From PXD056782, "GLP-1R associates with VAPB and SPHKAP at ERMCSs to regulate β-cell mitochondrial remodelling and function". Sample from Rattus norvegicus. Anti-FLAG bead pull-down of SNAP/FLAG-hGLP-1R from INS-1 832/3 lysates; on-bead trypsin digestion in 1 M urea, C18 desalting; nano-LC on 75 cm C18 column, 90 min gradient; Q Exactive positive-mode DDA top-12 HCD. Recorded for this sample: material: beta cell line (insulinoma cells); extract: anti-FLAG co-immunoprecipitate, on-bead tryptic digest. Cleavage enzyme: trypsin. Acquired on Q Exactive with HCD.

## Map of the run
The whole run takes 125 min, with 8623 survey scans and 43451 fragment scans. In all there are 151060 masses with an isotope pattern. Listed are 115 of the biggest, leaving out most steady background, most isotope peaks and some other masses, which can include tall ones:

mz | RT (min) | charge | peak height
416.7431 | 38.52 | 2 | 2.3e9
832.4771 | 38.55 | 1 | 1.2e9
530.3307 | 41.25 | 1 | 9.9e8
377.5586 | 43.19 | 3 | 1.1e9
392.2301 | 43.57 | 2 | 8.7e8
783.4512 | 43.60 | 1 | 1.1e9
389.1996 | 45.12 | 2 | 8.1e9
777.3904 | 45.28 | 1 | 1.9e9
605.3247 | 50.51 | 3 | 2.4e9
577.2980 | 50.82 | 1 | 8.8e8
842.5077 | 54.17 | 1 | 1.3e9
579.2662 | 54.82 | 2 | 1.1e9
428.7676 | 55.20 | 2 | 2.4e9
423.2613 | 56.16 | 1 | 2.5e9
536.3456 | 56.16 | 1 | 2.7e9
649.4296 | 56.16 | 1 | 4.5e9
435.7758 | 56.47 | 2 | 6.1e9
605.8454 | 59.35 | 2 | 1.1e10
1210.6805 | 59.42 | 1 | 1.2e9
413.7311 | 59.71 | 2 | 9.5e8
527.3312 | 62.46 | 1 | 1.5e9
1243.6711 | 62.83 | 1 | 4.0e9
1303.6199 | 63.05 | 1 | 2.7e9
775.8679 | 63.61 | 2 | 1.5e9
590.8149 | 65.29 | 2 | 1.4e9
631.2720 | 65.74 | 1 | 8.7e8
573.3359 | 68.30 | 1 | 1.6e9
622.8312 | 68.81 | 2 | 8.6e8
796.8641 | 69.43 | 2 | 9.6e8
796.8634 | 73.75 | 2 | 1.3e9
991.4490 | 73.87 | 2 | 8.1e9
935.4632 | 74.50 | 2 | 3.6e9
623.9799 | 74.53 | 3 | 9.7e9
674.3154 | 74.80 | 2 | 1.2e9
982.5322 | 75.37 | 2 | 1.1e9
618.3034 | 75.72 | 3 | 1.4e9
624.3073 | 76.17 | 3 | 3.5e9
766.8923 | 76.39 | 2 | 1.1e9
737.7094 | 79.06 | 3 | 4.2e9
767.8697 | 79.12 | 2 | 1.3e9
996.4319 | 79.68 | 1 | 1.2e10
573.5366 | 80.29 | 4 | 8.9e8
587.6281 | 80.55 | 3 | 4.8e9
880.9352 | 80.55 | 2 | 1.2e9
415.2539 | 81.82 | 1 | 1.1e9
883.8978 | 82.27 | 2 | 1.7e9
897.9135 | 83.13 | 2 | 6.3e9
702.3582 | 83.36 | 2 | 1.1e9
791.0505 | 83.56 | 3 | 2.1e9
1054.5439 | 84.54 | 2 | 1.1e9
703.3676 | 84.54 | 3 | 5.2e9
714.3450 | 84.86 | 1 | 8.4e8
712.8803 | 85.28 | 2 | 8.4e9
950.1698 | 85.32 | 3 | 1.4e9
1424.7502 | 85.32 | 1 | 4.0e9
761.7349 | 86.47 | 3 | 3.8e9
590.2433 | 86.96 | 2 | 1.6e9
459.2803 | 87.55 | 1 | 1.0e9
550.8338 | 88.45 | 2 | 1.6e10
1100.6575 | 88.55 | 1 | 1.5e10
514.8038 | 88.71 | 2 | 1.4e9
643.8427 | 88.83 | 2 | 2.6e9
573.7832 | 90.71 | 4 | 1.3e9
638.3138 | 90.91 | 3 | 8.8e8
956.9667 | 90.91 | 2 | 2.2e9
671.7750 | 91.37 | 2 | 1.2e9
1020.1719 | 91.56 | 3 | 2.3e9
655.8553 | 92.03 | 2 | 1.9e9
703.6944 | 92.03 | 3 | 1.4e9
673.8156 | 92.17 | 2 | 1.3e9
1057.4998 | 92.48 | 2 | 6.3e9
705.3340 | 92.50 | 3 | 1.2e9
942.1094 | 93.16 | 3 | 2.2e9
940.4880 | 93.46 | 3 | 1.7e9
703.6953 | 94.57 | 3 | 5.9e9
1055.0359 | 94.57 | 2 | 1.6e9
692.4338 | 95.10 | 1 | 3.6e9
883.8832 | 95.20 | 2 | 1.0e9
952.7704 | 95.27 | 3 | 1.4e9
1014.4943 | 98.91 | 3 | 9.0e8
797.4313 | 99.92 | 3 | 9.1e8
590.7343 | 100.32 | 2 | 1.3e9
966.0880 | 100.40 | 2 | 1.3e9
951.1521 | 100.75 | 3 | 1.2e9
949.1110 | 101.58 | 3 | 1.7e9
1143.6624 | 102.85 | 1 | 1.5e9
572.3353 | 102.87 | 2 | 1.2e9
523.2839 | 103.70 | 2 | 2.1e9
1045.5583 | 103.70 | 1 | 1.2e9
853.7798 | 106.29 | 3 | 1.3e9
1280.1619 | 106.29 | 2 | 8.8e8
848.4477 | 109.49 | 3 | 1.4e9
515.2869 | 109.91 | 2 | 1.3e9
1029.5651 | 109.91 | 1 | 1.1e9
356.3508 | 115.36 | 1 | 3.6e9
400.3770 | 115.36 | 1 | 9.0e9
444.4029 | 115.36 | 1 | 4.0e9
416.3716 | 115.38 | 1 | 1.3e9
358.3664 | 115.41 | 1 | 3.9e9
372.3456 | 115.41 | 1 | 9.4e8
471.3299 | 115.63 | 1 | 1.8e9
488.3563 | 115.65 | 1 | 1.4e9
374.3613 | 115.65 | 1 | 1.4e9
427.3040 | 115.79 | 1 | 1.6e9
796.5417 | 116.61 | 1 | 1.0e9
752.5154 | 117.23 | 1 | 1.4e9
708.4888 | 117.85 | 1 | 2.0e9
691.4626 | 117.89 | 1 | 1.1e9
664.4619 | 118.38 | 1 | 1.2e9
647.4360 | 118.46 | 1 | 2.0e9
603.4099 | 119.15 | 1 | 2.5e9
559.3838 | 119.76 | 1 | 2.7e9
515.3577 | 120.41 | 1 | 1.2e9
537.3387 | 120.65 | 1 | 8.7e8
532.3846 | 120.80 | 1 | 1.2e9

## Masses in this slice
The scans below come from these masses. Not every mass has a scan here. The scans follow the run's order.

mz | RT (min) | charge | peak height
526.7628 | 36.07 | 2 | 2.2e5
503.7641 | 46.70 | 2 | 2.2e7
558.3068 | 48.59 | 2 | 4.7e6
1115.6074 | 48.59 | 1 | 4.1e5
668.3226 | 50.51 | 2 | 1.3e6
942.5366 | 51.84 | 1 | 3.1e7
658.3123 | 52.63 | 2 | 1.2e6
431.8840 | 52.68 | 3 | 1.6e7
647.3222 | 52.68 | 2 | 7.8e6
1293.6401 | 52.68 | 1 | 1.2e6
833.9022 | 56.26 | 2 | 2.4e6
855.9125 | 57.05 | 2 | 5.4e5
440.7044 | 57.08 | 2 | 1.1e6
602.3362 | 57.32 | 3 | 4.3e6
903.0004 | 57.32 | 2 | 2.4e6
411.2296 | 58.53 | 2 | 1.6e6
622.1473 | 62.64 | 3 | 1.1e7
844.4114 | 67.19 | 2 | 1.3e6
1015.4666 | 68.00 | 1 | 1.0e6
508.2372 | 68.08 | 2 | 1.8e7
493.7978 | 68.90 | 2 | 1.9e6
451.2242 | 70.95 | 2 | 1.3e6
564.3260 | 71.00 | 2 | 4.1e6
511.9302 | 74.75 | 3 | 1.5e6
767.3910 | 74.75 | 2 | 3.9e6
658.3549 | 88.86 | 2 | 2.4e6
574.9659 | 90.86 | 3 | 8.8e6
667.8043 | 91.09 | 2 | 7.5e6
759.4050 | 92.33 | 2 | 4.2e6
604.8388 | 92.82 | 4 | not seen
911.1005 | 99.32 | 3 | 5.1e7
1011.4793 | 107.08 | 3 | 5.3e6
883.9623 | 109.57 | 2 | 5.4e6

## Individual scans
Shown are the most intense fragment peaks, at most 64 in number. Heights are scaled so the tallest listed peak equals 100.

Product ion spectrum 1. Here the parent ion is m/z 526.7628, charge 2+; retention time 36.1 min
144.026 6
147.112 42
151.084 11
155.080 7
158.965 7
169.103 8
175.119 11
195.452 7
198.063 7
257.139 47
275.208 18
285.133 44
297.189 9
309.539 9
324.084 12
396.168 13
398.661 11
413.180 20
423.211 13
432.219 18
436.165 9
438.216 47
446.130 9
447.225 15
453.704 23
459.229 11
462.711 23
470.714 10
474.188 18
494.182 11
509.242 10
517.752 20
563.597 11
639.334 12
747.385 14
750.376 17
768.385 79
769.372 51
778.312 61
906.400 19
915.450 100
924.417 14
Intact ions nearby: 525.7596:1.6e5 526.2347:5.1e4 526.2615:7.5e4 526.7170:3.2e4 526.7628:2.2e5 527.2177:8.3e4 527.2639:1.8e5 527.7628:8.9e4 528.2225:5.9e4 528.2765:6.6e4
Matched peaks: 147.11 = y1, 275.21 = y2, 639.33 = y6, 768.39 = y7, 915.45 = y8, 285.13 = b2, 778.31 = b7, 906.40 = b8, 453.70 = b8^2, 750.38 = y7-H2O, 396.17 = b3-H2O, 509.24 = b4-H2O, 257.14 = a2, 517.75 = p-H2O^2, 447.23 = internal-FELG
Top candidate: HFELGGDKK + a sodium ion in place of a proton (+21.982 Da) (site open)
Probability: 0.90
Runners-up: none found

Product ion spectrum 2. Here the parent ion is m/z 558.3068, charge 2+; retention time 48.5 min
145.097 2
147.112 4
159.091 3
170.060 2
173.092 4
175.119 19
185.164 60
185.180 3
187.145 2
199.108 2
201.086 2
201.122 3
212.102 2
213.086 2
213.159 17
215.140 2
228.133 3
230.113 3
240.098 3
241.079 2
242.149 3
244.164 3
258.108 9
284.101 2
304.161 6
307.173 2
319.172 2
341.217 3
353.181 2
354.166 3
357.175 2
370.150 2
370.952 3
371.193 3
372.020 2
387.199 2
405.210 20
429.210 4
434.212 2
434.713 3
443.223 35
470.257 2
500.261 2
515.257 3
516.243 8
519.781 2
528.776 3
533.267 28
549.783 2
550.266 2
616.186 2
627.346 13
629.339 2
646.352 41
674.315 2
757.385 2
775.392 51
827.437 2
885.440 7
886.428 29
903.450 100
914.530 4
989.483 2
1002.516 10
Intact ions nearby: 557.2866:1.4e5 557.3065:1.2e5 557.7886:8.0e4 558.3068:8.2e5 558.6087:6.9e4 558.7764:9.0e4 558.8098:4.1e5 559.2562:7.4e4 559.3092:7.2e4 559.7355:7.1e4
Matched peaks: 175.12 = y1, 304.16 = y2, 405.21 = y3, 533.27 = y4, 646.35 = y5, 775.39 = y6, 903.45 = y7, 1002.52 = y8, 213.16 = b2, 341.22 = b3, 470.26 = b4, 387.20 = y3-H2O, 515.26 = y4-H2O, 516.24 = y4-NH3, 757.39 = y6-H2O, 885.44 = y7-H2O, 886.43 = y7-NH3, 443.22 = y7-H2O^2, 185.16 = a2, 212.10 = internal-QT-H2O, 228.13 = internal-VQ, 230.11 = internal-QT, 240.10 = internal-QE-H2O, 242.15 = internal-LQ, 258.11 = internal-QE, 353.18 = internal-QEL-H2O, 357.18 = internal-VQE, 371.19 = internal-QEL
Top candidate: LVQELQTER
Probability: 0.99
Runners-up: none found

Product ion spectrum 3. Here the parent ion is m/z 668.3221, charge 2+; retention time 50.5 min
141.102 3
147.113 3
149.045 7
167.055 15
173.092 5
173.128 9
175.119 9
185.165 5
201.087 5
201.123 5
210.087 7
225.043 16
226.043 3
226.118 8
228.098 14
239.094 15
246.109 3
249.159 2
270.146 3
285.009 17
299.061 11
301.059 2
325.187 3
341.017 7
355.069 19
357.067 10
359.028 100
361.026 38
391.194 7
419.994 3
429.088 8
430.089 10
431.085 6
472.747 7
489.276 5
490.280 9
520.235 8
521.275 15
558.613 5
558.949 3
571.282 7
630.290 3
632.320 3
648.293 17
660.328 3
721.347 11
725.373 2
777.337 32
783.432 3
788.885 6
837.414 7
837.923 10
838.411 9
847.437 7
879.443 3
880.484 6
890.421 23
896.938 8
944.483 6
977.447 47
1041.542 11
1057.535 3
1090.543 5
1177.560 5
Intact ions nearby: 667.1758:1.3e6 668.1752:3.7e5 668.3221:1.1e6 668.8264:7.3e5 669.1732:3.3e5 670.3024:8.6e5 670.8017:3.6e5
Matched peaks: 175.12 = y1, 391.19 = y3, 520.24 = y4, 648.29 = y5, 777.34 = y6, 890.42 = y7, 977.45 = y8, 1090.54 = y9, 1177.56 = y10, 246.11 = b3, 630.29 = y5-H2O, 228.10 = b3-H2O
Top candidate: ASSLSLEQESER
Probability: 0.99
Runners-up: none found

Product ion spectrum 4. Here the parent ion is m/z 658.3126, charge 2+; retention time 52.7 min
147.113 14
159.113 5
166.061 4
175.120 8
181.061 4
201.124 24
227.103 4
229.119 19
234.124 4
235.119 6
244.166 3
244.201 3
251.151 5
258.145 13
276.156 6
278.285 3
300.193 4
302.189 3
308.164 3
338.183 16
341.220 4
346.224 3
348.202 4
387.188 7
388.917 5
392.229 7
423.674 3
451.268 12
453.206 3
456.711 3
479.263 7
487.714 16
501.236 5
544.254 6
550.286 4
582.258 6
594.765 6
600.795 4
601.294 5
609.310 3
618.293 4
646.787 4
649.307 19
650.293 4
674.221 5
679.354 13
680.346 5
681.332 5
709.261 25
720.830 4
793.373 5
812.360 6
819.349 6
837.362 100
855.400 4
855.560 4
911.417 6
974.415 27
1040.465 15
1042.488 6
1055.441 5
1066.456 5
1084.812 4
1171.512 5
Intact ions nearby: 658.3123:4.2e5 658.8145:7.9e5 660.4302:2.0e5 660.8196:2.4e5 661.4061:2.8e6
Matched peaks: 147.11 = y1, 276.16 = y2, 837.36 = y7, 974.42 = y8, 487.71 = y8^2, 544.25 = y9^2, 600.80 = y10^2, 229.12 = b2, 479.26 = b4, 911.42 = b8, 1040.47 = b9, 258.15 = y2-H2O, 387.19 = y3-H2O, 819.35 = y7-H2O, 201.12 = a2, 451.27 = a4, 649.31 = p-H2O^2, 235.12 = internal-HP, 251.15 = internal-LH, 348.20 = internal-LHP, 601.29 = y10^2 M+1
Top candidate: DLLHPSPEEEK, carrying a sodium ion in place of a proton (+21.982 Da) at an undetermined site
Probability: 0.90
Runners-up: none found

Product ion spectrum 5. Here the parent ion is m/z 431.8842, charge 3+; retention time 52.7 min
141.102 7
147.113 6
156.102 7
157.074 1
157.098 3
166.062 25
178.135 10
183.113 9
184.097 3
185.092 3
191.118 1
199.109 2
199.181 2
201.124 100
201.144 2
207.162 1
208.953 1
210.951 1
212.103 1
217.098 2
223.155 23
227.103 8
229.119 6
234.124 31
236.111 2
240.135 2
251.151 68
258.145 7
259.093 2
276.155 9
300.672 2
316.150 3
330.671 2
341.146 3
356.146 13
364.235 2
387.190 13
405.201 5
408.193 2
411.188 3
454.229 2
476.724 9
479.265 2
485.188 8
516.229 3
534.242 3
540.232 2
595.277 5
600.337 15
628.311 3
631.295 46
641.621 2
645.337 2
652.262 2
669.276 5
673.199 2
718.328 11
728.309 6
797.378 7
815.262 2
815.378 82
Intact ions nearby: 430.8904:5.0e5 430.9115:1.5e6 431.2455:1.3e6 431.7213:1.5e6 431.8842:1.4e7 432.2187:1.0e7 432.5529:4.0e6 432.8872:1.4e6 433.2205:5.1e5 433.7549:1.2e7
Compared with scan 4, this peptide measures about 21.98 Da lighter. The peaks in common include that scan's b2, b4, y1 and y2. Moved by the same mass, divided by the ion's charge: that scan's y7 to 815.38, y8^2 to 476.72.
Matched peaks: 147.11 = y1, 276.16 = y2, 405.20 = y3, 534.24 = y4, 631.30 = y5, 316.15 = y5^2, 718.33 = y6, 815.38 = y7, 408.19 = y7^2, 476.72 = y8^2, 229.12 = b2, 479.27 = b4, 240.14 = b4^2, 258.15 = y2-H2O, 387.19 = y3-H2O, 516.23 = y4-H2O, 797.38 = y7-H2O, 645.34 = b6-H2O, 201.12 = a2, 157.10 = internal-PS-CO, 185.09 = internal-PS, 199.11 = internal-PE-CO, 223.16 = internal-LH-CO, 227.10 = internal-PE, 251.15 = internal-LH, 259.09 = internal-EE, 356.15 = internal-PEE, 364.24 = internal-LLH, 411.19 = internal-PSPE, 485.19 = internal-PEEE, 540.23 = internal-PSPEE, 669.28 = internal-PSPEEE
Top candidate: DLLHPSPEEEK
Probability: 0.99
Runners-up: none found

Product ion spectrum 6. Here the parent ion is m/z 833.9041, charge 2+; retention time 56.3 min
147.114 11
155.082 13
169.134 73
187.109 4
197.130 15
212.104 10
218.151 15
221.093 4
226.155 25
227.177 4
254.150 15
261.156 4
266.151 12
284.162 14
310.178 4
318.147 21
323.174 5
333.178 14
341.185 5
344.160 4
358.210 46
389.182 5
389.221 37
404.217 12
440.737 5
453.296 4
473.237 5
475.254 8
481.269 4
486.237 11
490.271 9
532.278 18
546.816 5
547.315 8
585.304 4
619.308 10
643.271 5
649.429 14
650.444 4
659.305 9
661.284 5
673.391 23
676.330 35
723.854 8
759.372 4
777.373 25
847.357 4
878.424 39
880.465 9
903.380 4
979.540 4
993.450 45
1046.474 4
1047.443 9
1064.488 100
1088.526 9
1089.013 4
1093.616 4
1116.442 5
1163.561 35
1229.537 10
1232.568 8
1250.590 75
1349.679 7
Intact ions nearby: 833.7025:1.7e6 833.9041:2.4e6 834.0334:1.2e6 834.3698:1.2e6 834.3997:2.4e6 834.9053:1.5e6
Matched peaks: 147.11 = y1, 218.15 = y2, 333.18 = y3, 404.22 = y4, 475.25 = y5, 532.28 = y6, 619.31 = y7, 676.33 = y8, 777.37 = y9, 878.42 = y10, 993.45 = y11, 1064.49 = y12, 1163.56 = y13, 1250.59 = y14, 1349.68 = y15, 723.85 = y16^2, 221.09 = b2, 318.15 = b3, 659.31 = y8-NH3, 759.37 = y9-H2O, 1046.47 = y12-H2O, 1232.57 = y14-H2O, 486.24 = b5-H2O, 585.30 = b6-H2O, 155.08 = internal-GP, 169.13 = internal-PV-CO, 187.11 = internal-VS, 197.13 = internal-PV, 254.15 = internal-GPV, 266.15 = internal-PVS-H2O, 284.16 = internal-PVS, 341.19 = internal-GPVS
Top candidate: YGPVSVADTTGSGAADAK
Probability: 0.90
Runners-up: none found

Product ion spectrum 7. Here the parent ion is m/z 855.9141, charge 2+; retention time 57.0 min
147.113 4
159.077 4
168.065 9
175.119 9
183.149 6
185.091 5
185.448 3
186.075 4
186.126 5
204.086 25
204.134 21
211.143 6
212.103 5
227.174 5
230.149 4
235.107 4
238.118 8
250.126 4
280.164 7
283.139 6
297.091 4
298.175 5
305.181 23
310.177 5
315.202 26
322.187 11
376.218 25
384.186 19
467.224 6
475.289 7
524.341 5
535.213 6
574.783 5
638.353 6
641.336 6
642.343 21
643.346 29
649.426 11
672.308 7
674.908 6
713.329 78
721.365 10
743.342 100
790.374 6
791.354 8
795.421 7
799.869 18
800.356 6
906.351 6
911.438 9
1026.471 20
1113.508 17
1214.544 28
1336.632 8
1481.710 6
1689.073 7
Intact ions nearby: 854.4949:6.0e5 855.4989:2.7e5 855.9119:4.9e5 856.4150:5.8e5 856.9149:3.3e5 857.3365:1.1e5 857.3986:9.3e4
Matched peaks: 147.11 = y1, 204.13 = y2, 305.18 = y3, 376.22 = y4, 475.29 = y5, 638.35 = y6, 911.44 = y9, 1026.47 = y10, 1113.51 = y11, 1214.54 = y12, 211.14 = b2, 298.18 = b3, 790.37 = y16-H2O^2, 280.16 = b3-H2O, 183.15 = a2, 384.19 = internal-PSAQ
Top candidate: LPSAQTSN[Deamidated]GTDYVATGK
Probability: 0.98
Runners-up: none found

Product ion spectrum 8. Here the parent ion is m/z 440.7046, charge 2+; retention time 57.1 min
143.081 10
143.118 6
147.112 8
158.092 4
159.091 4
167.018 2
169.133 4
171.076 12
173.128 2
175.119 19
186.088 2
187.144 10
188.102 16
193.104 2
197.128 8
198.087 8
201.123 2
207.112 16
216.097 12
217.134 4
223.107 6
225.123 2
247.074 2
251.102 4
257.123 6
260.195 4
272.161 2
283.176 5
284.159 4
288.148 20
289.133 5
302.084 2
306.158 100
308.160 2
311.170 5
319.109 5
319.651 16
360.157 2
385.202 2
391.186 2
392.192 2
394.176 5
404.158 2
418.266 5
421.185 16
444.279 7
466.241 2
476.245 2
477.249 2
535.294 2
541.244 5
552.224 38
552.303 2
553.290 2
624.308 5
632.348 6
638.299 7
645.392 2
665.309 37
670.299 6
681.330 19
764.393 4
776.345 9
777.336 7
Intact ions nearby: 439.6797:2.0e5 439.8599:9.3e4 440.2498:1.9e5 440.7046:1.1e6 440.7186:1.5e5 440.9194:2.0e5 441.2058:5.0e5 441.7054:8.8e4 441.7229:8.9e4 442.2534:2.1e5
Matched peaks: 175.12 = y1, 306.16 = y2, 421.19 = y3, 552.22 = y4, 665.31 = y5, 216.10 = b2, 158.09 = y1-NH3, 288.15 = y2-H2O, 289.13 = y2-NH3, 404.16 = y3-NH3, 198.09 = b2-H2O, 311.17 = b3-H2O, 188.10 = a2, 247.07 = internal-MD, 360.16 = internal-LMD
Top candidate: NTLMDMR
Probability: 0.99
Runners-up: none found

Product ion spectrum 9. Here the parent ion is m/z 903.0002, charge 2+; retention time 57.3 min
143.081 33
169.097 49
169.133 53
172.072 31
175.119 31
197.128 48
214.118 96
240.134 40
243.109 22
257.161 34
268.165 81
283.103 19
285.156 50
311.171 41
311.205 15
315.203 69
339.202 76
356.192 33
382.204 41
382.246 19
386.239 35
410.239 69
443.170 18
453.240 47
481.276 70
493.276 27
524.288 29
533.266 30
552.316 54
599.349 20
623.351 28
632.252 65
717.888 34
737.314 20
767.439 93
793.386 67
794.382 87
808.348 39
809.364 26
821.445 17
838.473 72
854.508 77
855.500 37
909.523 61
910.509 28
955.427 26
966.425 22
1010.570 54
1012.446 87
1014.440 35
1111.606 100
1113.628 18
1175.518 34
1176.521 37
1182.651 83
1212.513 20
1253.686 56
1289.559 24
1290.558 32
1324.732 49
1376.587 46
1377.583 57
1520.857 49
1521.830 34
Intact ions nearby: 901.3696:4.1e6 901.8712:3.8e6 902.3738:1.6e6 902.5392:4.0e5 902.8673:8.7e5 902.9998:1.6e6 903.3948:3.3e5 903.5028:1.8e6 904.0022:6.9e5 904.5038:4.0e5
Matched peaks: 315.20 = y3, 386.24 = y4, 599.35 = y7, 767.44 = y9, 838.47 = y10, 909.52 = y11, 1010.57 = y12, 1111.61 = y13, 1182.65 = y14, 1253.69 = y15, 1324.73 = y16, 1520.86 = y18, 143.08 = b2, 214.12 = b3, 285.16 = b4, 382.20 = b5, 481.28 = b6, 552.32 = b7, 623.35 = b8, 821.45 = y10-NH3, 257.16 = a4, 240.13 = internal-AAP, 268.17 = internal-APV, 311.17 = internal-AAAP, 339.20 = internal-AAPV, 410.24 = internal-PVAAA
Top candidate: AAAAPVAAATTAAPAAAAAPAK
Probability: 0.99
Runners-up: none found

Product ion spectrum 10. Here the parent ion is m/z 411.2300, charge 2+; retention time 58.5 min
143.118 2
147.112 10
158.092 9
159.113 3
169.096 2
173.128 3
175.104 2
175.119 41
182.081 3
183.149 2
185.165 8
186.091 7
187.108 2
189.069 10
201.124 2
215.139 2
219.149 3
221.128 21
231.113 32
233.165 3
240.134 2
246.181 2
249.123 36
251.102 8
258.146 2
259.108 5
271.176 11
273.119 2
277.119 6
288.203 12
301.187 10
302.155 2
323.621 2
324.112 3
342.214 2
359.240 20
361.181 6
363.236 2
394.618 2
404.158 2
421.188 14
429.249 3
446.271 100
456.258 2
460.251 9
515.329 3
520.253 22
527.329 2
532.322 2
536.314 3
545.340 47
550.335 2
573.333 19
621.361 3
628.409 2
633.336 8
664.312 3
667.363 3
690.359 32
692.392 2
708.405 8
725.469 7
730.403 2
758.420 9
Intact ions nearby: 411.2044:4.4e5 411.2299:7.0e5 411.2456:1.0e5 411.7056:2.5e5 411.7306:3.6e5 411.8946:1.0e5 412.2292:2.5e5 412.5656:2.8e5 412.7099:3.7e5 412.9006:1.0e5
Matched peaks: 175.12 = y1, 288.20 = y2, 359.24 = y3, 446.27 = y4, 545.34 = y5, 277.12 = b2, 158.09 = y1-NH3, 271.18 = y2-NH3, 342.21 = y3-NH3, 429.25 = y4-NH3, 527.33 = y5-H2O, 259.11 = b2-H2O, 249.12 = a2, 159.11 = internal-VS-CO, 169.10 = internal-VS-H2O, 187.11 = internal-VS, 240.13 = internal-VSA-H2O, 258.15 = internal-VSA
Top candidate: EFVSALR
Probability: 0.90
Runners-up: none found
Probable co-eluting peptide: MGLVMDR (2+), giving 189.07 = b2, 302.16 = b3, 421.19 = y3, 520.25 = y4, 633.34 = y5, 690.36 = y6

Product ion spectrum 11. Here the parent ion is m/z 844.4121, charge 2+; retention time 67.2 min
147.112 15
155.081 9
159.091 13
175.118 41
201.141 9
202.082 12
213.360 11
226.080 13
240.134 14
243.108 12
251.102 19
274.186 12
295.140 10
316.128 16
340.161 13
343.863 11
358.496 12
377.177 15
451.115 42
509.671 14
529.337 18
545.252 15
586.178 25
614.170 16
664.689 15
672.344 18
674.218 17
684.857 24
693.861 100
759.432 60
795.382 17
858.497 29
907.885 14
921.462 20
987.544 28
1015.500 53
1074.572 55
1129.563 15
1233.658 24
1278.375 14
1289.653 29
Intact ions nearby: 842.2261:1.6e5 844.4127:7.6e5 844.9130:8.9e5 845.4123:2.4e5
Matched peaks: 175.12 = y1, 274.19 = y2, 529.34 = y5, 759.43 = y7, 858.50 = y8, 987.54 = y9, 1074.57 = y10, 1289.65 = y13, 693.86 = y14^2, 684.86 = y14-H2O^2, 155.08 = internal-PG
Top candidate: EGDPGGTSEVTEAALVR
Probability: 0.99
Runners-up: none found

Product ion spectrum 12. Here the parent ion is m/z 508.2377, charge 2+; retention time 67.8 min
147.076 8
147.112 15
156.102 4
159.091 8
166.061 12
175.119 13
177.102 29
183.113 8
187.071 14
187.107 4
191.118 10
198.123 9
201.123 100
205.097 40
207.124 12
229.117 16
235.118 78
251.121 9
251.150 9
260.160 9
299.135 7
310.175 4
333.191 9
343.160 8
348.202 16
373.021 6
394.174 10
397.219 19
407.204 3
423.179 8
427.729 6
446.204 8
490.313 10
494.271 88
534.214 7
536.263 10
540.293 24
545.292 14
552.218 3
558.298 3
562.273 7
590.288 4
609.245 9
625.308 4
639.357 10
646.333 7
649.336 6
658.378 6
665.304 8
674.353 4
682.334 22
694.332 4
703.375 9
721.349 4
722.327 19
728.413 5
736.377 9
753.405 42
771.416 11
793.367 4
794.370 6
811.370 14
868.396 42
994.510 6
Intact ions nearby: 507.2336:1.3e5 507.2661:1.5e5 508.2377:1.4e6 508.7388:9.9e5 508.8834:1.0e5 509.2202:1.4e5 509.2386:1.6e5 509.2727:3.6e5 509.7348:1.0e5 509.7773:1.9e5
Matched peaks: 147.08 = y1, 260.16 = y2, 397.22 = y3, 494.27 = y4, 625.31 = y5, 682.33 = y6, 811.37 = y7, 868.40 = y8, 205.10 = b2, 665.30 = y6-NH3, 793.37 = y7-H2O, 177.10 = a2, 348.20 = internal-PHL, 423.18 = internal-GMPH
Top candidate: FGEGMPHLQ
Probability: 0.99
Runners-up: none found

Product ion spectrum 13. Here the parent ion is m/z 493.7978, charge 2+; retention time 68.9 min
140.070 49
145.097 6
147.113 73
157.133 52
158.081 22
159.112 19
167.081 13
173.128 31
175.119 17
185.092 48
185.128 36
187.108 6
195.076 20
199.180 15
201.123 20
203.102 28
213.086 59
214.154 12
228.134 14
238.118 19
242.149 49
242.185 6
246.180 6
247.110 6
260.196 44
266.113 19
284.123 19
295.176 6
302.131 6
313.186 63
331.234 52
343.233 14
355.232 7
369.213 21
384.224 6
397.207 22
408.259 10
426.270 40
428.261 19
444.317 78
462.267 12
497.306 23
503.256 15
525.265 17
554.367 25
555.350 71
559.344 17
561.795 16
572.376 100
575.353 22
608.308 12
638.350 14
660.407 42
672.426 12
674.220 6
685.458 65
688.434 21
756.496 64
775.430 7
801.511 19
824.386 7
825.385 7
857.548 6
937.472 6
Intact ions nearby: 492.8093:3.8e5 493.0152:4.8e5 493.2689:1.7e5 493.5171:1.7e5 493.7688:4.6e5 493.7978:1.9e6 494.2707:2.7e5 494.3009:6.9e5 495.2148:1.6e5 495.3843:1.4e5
Matched peaks: 147.11 = y1, 260.20 = y2, 331.23 = y3, 444.32 = y4, 572.38 = y5, 685.46 = y6, 343.23 = y6^2, 756.50 = y7, 857.55 = y8, 302.13 = b3, 242.19 = y2-H2O, 555.35 = y5-NH3, 213.09 = b2-H2O, 284.12 = b3-H2O, 397.21 = b4-H2O, 525.27 = b5-H2O, 638.35 = b6-H2O, 203.10 = a2, 157.13 = internal-AL-CO, 185.13 = internal-AL, 214.15 = internal-LQ-CO, 242.15 = internal-LQ, 313.19 = internal-ALQ, 355.23 = internal-LQL, 426.27 = internal-ALQL
Top candidate: ETALQLAIK
Probability: 0.99
Runners-up: none found

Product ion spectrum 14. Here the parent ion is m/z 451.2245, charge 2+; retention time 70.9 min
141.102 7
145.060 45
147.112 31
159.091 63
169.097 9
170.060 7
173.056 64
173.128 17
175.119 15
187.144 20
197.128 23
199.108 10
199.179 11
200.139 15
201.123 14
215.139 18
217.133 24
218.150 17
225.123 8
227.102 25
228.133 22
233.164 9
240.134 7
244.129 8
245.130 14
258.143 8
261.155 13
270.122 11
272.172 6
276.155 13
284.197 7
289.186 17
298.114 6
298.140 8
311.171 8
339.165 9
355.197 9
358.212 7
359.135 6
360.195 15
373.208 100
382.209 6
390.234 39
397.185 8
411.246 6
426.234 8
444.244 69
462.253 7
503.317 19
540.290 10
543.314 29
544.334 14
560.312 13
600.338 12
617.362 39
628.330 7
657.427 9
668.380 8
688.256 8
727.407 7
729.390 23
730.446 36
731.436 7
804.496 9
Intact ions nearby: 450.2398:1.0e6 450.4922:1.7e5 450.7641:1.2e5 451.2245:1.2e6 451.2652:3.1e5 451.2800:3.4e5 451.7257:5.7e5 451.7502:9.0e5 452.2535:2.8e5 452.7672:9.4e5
Matched peaks: none
Top candidate: not identified

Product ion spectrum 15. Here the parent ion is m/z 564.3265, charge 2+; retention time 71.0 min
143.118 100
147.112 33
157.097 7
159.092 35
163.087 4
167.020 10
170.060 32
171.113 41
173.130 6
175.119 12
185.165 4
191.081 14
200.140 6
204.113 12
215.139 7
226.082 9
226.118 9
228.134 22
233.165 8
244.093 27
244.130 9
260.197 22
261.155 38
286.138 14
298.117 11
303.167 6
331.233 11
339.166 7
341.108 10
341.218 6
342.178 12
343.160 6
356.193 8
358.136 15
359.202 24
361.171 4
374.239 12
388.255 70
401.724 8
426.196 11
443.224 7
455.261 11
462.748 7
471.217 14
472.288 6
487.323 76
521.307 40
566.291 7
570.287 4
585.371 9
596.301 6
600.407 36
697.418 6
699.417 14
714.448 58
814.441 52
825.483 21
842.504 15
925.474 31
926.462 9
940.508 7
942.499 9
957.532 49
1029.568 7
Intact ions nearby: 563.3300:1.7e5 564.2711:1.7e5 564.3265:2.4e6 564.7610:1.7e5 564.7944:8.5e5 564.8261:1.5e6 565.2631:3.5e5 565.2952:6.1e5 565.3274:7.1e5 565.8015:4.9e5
Matched peaks: 147.11 = y1, 260.20 = y2, 331.23 = y3, 388.26 = y4, 487.32 = y5, 600.41 = y6, 714.45 = y7, 842.50 = y8, 957.53 = y9, 171.11 = b2, 286.14 = b3, 697.42 = y7-NH3, 825.48 = y8-NH3, 940.51 = y9-NH3, 143.12 = a2, 157.10 = internal-VG, 200.14 = internal-NI-CO, 228.13 = internal-NI, 244.09 = internal-DQ, 341.22 = internal-IVGA, 356.19 = internal-QNI, 358.14 = internal-DQN, 455.26 = internal-QNIV, 471.22 = internal-LDQN
Top candidate: GLDQNIVGAIK
Probability: 0.99
Runners-up: none found

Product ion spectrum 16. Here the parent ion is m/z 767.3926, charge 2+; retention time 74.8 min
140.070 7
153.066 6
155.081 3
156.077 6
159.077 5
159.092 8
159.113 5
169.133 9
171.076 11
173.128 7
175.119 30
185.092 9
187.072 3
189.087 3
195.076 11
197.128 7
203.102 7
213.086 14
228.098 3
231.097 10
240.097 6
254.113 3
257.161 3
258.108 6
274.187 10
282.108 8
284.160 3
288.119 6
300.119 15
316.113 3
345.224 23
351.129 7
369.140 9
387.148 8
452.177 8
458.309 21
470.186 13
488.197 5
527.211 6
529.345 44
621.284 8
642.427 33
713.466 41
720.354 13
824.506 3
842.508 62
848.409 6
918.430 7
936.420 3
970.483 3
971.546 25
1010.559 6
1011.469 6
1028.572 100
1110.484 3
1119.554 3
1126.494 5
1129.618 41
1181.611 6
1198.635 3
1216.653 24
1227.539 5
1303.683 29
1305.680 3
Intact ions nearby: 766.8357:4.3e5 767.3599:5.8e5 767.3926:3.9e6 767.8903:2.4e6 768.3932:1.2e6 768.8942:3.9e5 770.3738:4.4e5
Matched peaks: 175.12 = y1, 274.19 = y2, 345.22 = y3, 458.31 = y4, 529.35 = y5, 642.43 = y6, 713.47 = y7, 842.51 = y8, 971.55 = y9, 1028.57 = y10, 1129.62 = y11, 1216.65 = y12, 1303.68 = y13, 231.10 = b2, 257.16 = y2-NH3, 1010.56 = y10-H2O, 1198.64 = y12-H2O, 213.09 = b2-H2O, 300.12 = b3-H2O, 387.15 = b4-H2O, 488.20 = b5-H2O, 203.10 = a2, 159.08 = internal-TG, 171.08 = internal-TS-H2O, 187.07 = internal-GE, 189.09 = internal-TS, 288.12 = internal-TGE, 316.11 = internal-GEE
Top candidate: ETSSTGEEALALAVR
Probability: 0.99
Runners-up: none found

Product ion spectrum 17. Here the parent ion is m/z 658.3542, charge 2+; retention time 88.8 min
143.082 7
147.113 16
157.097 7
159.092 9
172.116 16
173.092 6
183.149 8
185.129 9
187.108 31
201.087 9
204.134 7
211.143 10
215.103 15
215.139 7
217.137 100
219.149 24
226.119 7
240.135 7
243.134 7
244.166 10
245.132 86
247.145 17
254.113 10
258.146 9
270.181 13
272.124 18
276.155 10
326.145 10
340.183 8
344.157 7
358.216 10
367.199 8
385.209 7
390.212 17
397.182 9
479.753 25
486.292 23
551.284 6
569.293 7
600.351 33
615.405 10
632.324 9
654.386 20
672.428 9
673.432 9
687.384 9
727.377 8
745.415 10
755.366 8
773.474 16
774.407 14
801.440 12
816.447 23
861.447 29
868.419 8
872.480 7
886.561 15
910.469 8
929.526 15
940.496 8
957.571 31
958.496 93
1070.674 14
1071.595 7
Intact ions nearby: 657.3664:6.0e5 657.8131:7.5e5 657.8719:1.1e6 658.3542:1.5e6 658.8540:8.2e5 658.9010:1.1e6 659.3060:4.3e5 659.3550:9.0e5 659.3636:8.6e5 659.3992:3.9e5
Matched peaks: 147.11 = y1, 204.13 = y2, 390.21 = y3, 600.35 = y5, 687.38 = y6, 774.41 = y7, 861.45 = y8, 958.50 = y9, 479.75 = y9^2, 245.13 = b2, 358.22 = b3, 187.11 = y2-NH3, 940.50 = y9-H2O, 217.14 = a2, 183.15 = internal-LP-CO, 211.14 = internal-LP, 569.29 = internal-PSSSPL, 159.09 = imm(W)
Top candidate: MLLPSSSPLWGK
Probability: 0.90
Runners-up: none found
Probable co-eluting peptide: EAALLALEENIK (2+), giving 201.09 = b2, 272.12 = b3, 385.21 = b4, 632.32 = y5, 816.45 = y7, 929.53 = y8

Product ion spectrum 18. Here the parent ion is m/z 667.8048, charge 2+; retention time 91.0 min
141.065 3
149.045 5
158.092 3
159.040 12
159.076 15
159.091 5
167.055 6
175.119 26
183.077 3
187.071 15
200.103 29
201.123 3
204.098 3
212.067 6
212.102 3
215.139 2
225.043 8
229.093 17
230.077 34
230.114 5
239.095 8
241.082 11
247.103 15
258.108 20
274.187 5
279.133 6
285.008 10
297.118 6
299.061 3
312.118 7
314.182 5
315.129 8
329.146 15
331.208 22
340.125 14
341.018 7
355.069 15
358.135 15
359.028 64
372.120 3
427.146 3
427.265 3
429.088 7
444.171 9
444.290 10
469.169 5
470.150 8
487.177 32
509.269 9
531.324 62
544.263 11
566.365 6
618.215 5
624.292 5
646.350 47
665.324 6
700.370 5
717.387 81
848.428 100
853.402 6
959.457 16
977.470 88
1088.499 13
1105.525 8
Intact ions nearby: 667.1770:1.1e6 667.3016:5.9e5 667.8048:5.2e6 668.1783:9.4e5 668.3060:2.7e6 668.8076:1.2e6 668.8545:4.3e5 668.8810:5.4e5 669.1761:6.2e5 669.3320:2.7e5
Matched peaks: 175.12 = y1, 274.19 = y2, 331.21 = y3, 444.29 = y4, 531.32 = y5, 646.35 = y6, 717.39 = y7, 848.43 = y8, 977.47 = y9, 1105.53 = y10, 159.04 = b1, 230.08 = b2, 358.14 = b3, 487.18 = b4, 618.22 = b5, 158.09 = y1-NH3, 314.18 = y3-NH3, 427.27 = y4-NH3, 959.46 = y9-H2O, 1088.50 = y10-NH3, 544.26 = y10-H2O^2, 212.07 = b2-H2O, 340.13 = b3-H2O, 469.17 = b4-H2O, 470.15 = b4-NH3, 159.08 = internal-AD-CO, 187.07 = internal-AD, 200.10 = internal-AQ, 201.12 = internal-SL, 230.11 = internal-QE-CO, 258.11 = internal-QE, 329.15 = internal-AQE
Top candidate: [Carbamyl]-DAQEMADSLGVR
Probability: 0.80
Runners-up: none found

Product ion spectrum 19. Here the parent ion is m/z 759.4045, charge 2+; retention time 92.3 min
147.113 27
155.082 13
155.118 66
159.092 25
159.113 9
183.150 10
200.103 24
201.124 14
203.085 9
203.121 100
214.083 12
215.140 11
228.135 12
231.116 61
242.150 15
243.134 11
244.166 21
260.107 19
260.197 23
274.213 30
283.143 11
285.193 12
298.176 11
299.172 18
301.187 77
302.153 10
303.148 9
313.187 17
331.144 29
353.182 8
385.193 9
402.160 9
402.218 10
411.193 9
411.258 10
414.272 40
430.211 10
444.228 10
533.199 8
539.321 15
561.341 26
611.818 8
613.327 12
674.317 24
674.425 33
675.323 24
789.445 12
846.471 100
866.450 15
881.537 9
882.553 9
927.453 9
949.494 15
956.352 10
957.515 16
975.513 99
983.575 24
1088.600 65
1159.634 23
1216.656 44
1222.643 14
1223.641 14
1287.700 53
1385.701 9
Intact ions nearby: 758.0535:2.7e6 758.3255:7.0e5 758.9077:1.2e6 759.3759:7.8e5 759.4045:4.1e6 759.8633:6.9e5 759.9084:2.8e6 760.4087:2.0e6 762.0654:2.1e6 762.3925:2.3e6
Matched peaks: 147.11 = y1, 244.17 = y2, 301.19 = y3, 414.27 = y4, 561.34 = y5, 674.43 = y6, 789.45 = y7, 846.47 = y8, 975.51 = y9, 1088.60 = y10, 1159.63 = y11, 1216.66 = y12, 1287.70 = y13, 231.12 = b2, 302.15 = b3, 430.21 = b5, 203.12 = a2, 402.22 = a5, 155.08 = internal-GP, 200.10 = internal-AGA, 203.09 = internal-MA, 215.14 = internal-LE-CO, 242.15 = internal-GAL, 243.13 = internal-LE, 260.11 = internal-MAG, 313.19 = internal-AGAL, 331.14 = internal-MAGA
Top candidate: VMAGALEGDIFIGPK
Probability: 0.50
Runners-up: VMAGALEGDLFIGPK 0.50
The I/L forms fit the peaks equally well.

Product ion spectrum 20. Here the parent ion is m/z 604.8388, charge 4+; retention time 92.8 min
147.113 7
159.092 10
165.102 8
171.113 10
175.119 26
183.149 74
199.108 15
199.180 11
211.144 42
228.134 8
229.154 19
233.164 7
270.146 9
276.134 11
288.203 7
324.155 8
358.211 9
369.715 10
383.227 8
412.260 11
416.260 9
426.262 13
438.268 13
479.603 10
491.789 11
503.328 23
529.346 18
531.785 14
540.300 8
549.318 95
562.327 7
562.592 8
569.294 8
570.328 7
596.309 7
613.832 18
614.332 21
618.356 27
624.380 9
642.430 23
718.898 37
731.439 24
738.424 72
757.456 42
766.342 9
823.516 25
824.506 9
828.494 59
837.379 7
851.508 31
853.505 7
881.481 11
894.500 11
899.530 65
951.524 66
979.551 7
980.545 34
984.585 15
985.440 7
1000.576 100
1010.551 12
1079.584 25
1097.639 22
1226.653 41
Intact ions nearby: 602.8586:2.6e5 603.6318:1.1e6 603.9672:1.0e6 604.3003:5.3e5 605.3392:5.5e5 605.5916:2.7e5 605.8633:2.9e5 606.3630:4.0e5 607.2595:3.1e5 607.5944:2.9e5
Matched peaks: 175.12 = y1, 288.20 = y2, 416.26 = y3, 738.42 = y6, 369.72 = y6^2, 851.51 = y7, 426.26 = y7^2, 171.11 = b2
Top candidate: LGLGSPFPSGSAVPGLQLPPQQLR
Probability: 0.90
Runners-up: none found

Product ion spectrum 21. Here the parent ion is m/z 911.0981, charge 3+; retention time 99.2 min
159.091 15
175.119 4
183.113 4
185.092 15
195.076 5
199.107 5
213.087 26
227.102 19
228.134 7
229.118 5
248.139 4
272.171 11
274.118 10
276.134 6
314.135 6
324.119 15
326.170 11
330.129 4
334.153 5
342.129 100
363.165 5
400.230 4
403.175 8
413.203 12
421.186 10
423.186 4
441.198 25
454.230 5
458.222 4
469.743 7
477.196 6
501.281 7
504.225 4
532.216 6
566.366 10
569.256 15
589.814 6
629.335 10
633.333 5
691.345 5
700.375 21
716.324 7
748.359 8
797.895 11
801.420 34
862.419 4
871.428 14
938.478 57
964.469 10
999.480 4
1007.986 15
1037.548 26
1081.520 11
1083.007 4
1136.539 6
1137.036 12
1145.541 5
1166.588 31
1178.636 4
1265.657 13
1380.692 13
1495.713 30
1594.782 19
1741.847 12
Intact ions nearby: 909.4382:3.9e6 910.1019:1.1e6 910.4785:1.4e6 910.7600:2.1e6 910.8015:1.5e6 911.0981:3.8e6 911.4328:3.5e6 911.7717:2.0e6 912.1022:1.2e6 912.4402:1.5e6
Matched peaks: none
Top candidate: no confident match

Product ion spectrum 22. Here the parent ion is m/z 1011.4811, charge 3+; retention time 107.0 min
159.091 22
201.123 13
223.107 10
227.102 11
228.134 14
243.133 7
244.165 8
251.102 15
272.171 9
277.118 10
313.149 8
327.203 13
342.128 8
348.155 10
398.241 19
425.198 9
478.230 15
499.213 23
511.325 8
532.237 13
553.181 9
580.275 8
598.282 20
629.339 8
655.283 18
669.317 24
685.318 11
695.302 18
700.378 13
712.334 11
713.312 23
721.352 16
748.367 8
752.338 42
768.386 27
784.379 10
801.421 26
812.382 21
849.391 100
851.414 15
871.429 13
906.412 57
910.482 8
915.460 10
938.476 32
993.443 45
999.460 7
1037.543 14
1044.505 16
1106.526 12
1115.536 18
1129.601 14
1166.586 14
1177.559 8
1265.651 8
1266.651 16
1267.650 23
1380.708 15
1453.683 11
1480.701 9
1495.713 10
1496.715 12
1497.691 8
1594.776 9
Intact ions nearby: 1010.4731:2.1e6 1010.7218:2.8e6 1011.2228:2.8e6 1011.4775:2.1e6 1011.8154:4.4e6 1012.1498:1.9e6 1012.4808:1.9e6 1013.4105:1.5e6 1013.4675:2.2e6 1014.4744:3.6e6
Matched peaks: 655.28 = y6, 752.34 = y7, 849.39 = y8, 425.20 = y8^2, 906.41 = y9, 993.44 = y10, 1106.53 = y11, 1177.56 = y12, 1453.68 = y14, 251.10 = b2, 713.31 = b6, 812.38 = b7, 1480.70 = b14, 580.28 = y12-H2O^2, 532.24 = b5-H2O, 695.30 = b6-H2O, 223.11 = a2, 685.32 = a6, 313.15 = internal-PSQ, 348.16 = internal-FEA, 478.23 = internal-PPPAD, 499.21 = internal-PSQAD, 598.28 = internal-PSQADV
Top candidate: SYIEGYVPSQADVAVFEAISGPPPADLCH
Probability: 0.90
Runners-up: none found

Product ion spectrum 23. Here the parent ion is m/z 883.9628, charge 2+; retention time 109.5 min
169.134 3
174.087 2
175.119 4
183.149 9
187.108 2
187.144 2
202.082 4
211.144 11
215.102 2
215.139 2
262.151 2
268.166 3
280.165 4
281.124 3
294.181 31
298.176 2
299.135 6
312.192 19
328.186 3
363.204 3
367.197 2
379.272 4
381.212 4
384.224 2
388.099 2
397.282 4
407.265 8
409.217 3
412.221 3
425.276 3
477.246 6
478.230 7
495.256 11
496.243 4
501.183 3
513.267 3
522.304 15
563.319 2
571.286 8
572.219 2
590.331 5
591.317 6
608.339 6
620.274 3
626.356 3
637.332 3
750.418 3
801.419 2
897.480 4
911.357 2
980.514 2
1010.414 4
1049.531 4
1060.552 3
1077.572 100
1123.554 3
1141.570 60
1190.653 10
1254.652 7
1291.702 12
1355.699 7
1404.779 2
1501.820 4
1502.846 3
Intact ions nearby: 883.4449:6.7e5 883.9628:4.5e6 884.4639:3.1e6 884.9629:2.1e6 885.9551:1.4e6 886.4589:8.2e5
Matched peaks: 175.12 = y1, 262.15 = y2, 409.22 = y3, 522.30 = y4, 637.33 = y5, 750.42 = y6, 897.48 = y7, 1141.57 = y9, 571.29 = y9^2, 1254.65 = y10, 1355.70 = y11, 202.08 = b2, 299.14 = b3, 412.22 = b4, 513.27 = b5, 626.36 = b6, 980.51 = y8-CH4SO, 1077.57 = y9-CH4SO, 1123.55 = y9-H2O, 1190.65 = y10-CH4SO, 1291.70 = y11-CH4SO, 1404.78 = y12-CH4SO, 281.12 = b3-H2O, 495.26 = b5-H2O, 496.24 = b5-NH3, 608.34 = b6-H2O, 174.09 = a2, 384.22 = a4, 280.17 = internal-SPL-H2O, 294.18 = internal-PLT-H2O, 298.18 = internal-SPL, 312.19 = internal-PLT, 425.28 = internal-PLTI, 620.27 = internal-PM[Oxidation]FLD
Top candidate: NSPLTIPM[Oxidation]FLDLFSR
Probability: 0.99
Runners-up: none found

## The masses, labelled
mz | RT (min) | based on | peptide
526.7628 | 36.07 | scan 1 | HFELGGDKK, carrying a sodium ion in place of a proton (+21.982 Da) at an undetermined site
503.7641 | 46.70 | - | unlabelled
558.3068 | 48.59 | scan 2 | LVQELQTER
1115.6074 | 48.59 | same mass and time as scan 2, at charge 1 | LVQELQTER
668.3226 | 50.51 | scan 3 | ASSLSLEQESER
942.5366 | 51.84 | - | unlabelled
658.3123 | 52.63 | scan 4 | DLLHPSPEEEK with a sodium ion in place of a proton (+21.982 Da); the site is not settled
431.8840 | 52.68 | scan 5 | DLLHPSPEEEK
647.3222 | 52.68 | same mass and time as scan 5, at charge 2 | DLLHPSPEEEK
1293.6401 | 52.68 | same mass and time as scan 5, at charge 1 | DLLHPSPEEEK
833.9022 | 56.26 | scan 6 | YGPVSVADTTGSGAADAK
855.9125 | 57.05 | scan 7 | LPSAQTSN[Deamidated]GTDYVATGK
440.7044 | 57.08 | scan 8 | NTLMDMR
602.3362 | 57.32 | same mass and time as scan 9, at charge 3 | AAAAPVAAATTAAPAAAAAPAK
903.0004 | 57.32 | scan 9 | AAAAPVAAATTAAPAAAAAPAK
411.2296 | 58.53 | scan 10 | EFVSALR
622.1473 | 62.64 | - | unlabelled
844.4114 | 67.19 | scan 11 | EGDPGGTSEVTEAALVR
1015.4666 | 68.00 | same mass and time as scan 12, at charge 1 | FGEGMPHLQ
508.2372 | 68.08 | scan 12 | FGEGMPHLQ
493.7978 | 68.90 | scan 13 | ETALQLAIK
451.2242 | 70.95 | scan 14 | unlabelled
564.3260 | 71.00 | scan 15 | GLDQNIVGAIK
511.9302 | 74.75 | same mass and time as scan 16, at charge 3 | ETSSTGEEALALAVR
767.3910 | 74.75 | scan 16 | ETSSTGEEALALAVR
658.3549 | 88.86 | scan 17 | MLLPSSSPLWGK
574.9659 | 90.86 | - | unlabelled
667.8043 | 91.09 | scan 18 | [Carbamyl]-DAQEMADSLGVR (uncertain)
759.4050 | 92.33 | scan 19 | VMAGALEGDIFIGPK (I or L uncertain)
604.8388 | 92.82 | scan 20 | LGLGSPFPSGSAVPGLQLPPQQLR
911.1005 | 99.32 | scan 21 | unlabelled
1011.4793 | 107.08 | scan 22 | SYIEGYVPSQADVAVFEAISGPPPADLCH
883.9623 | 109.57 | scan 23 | NSPLTIPM[Oxidation]FLDLFSR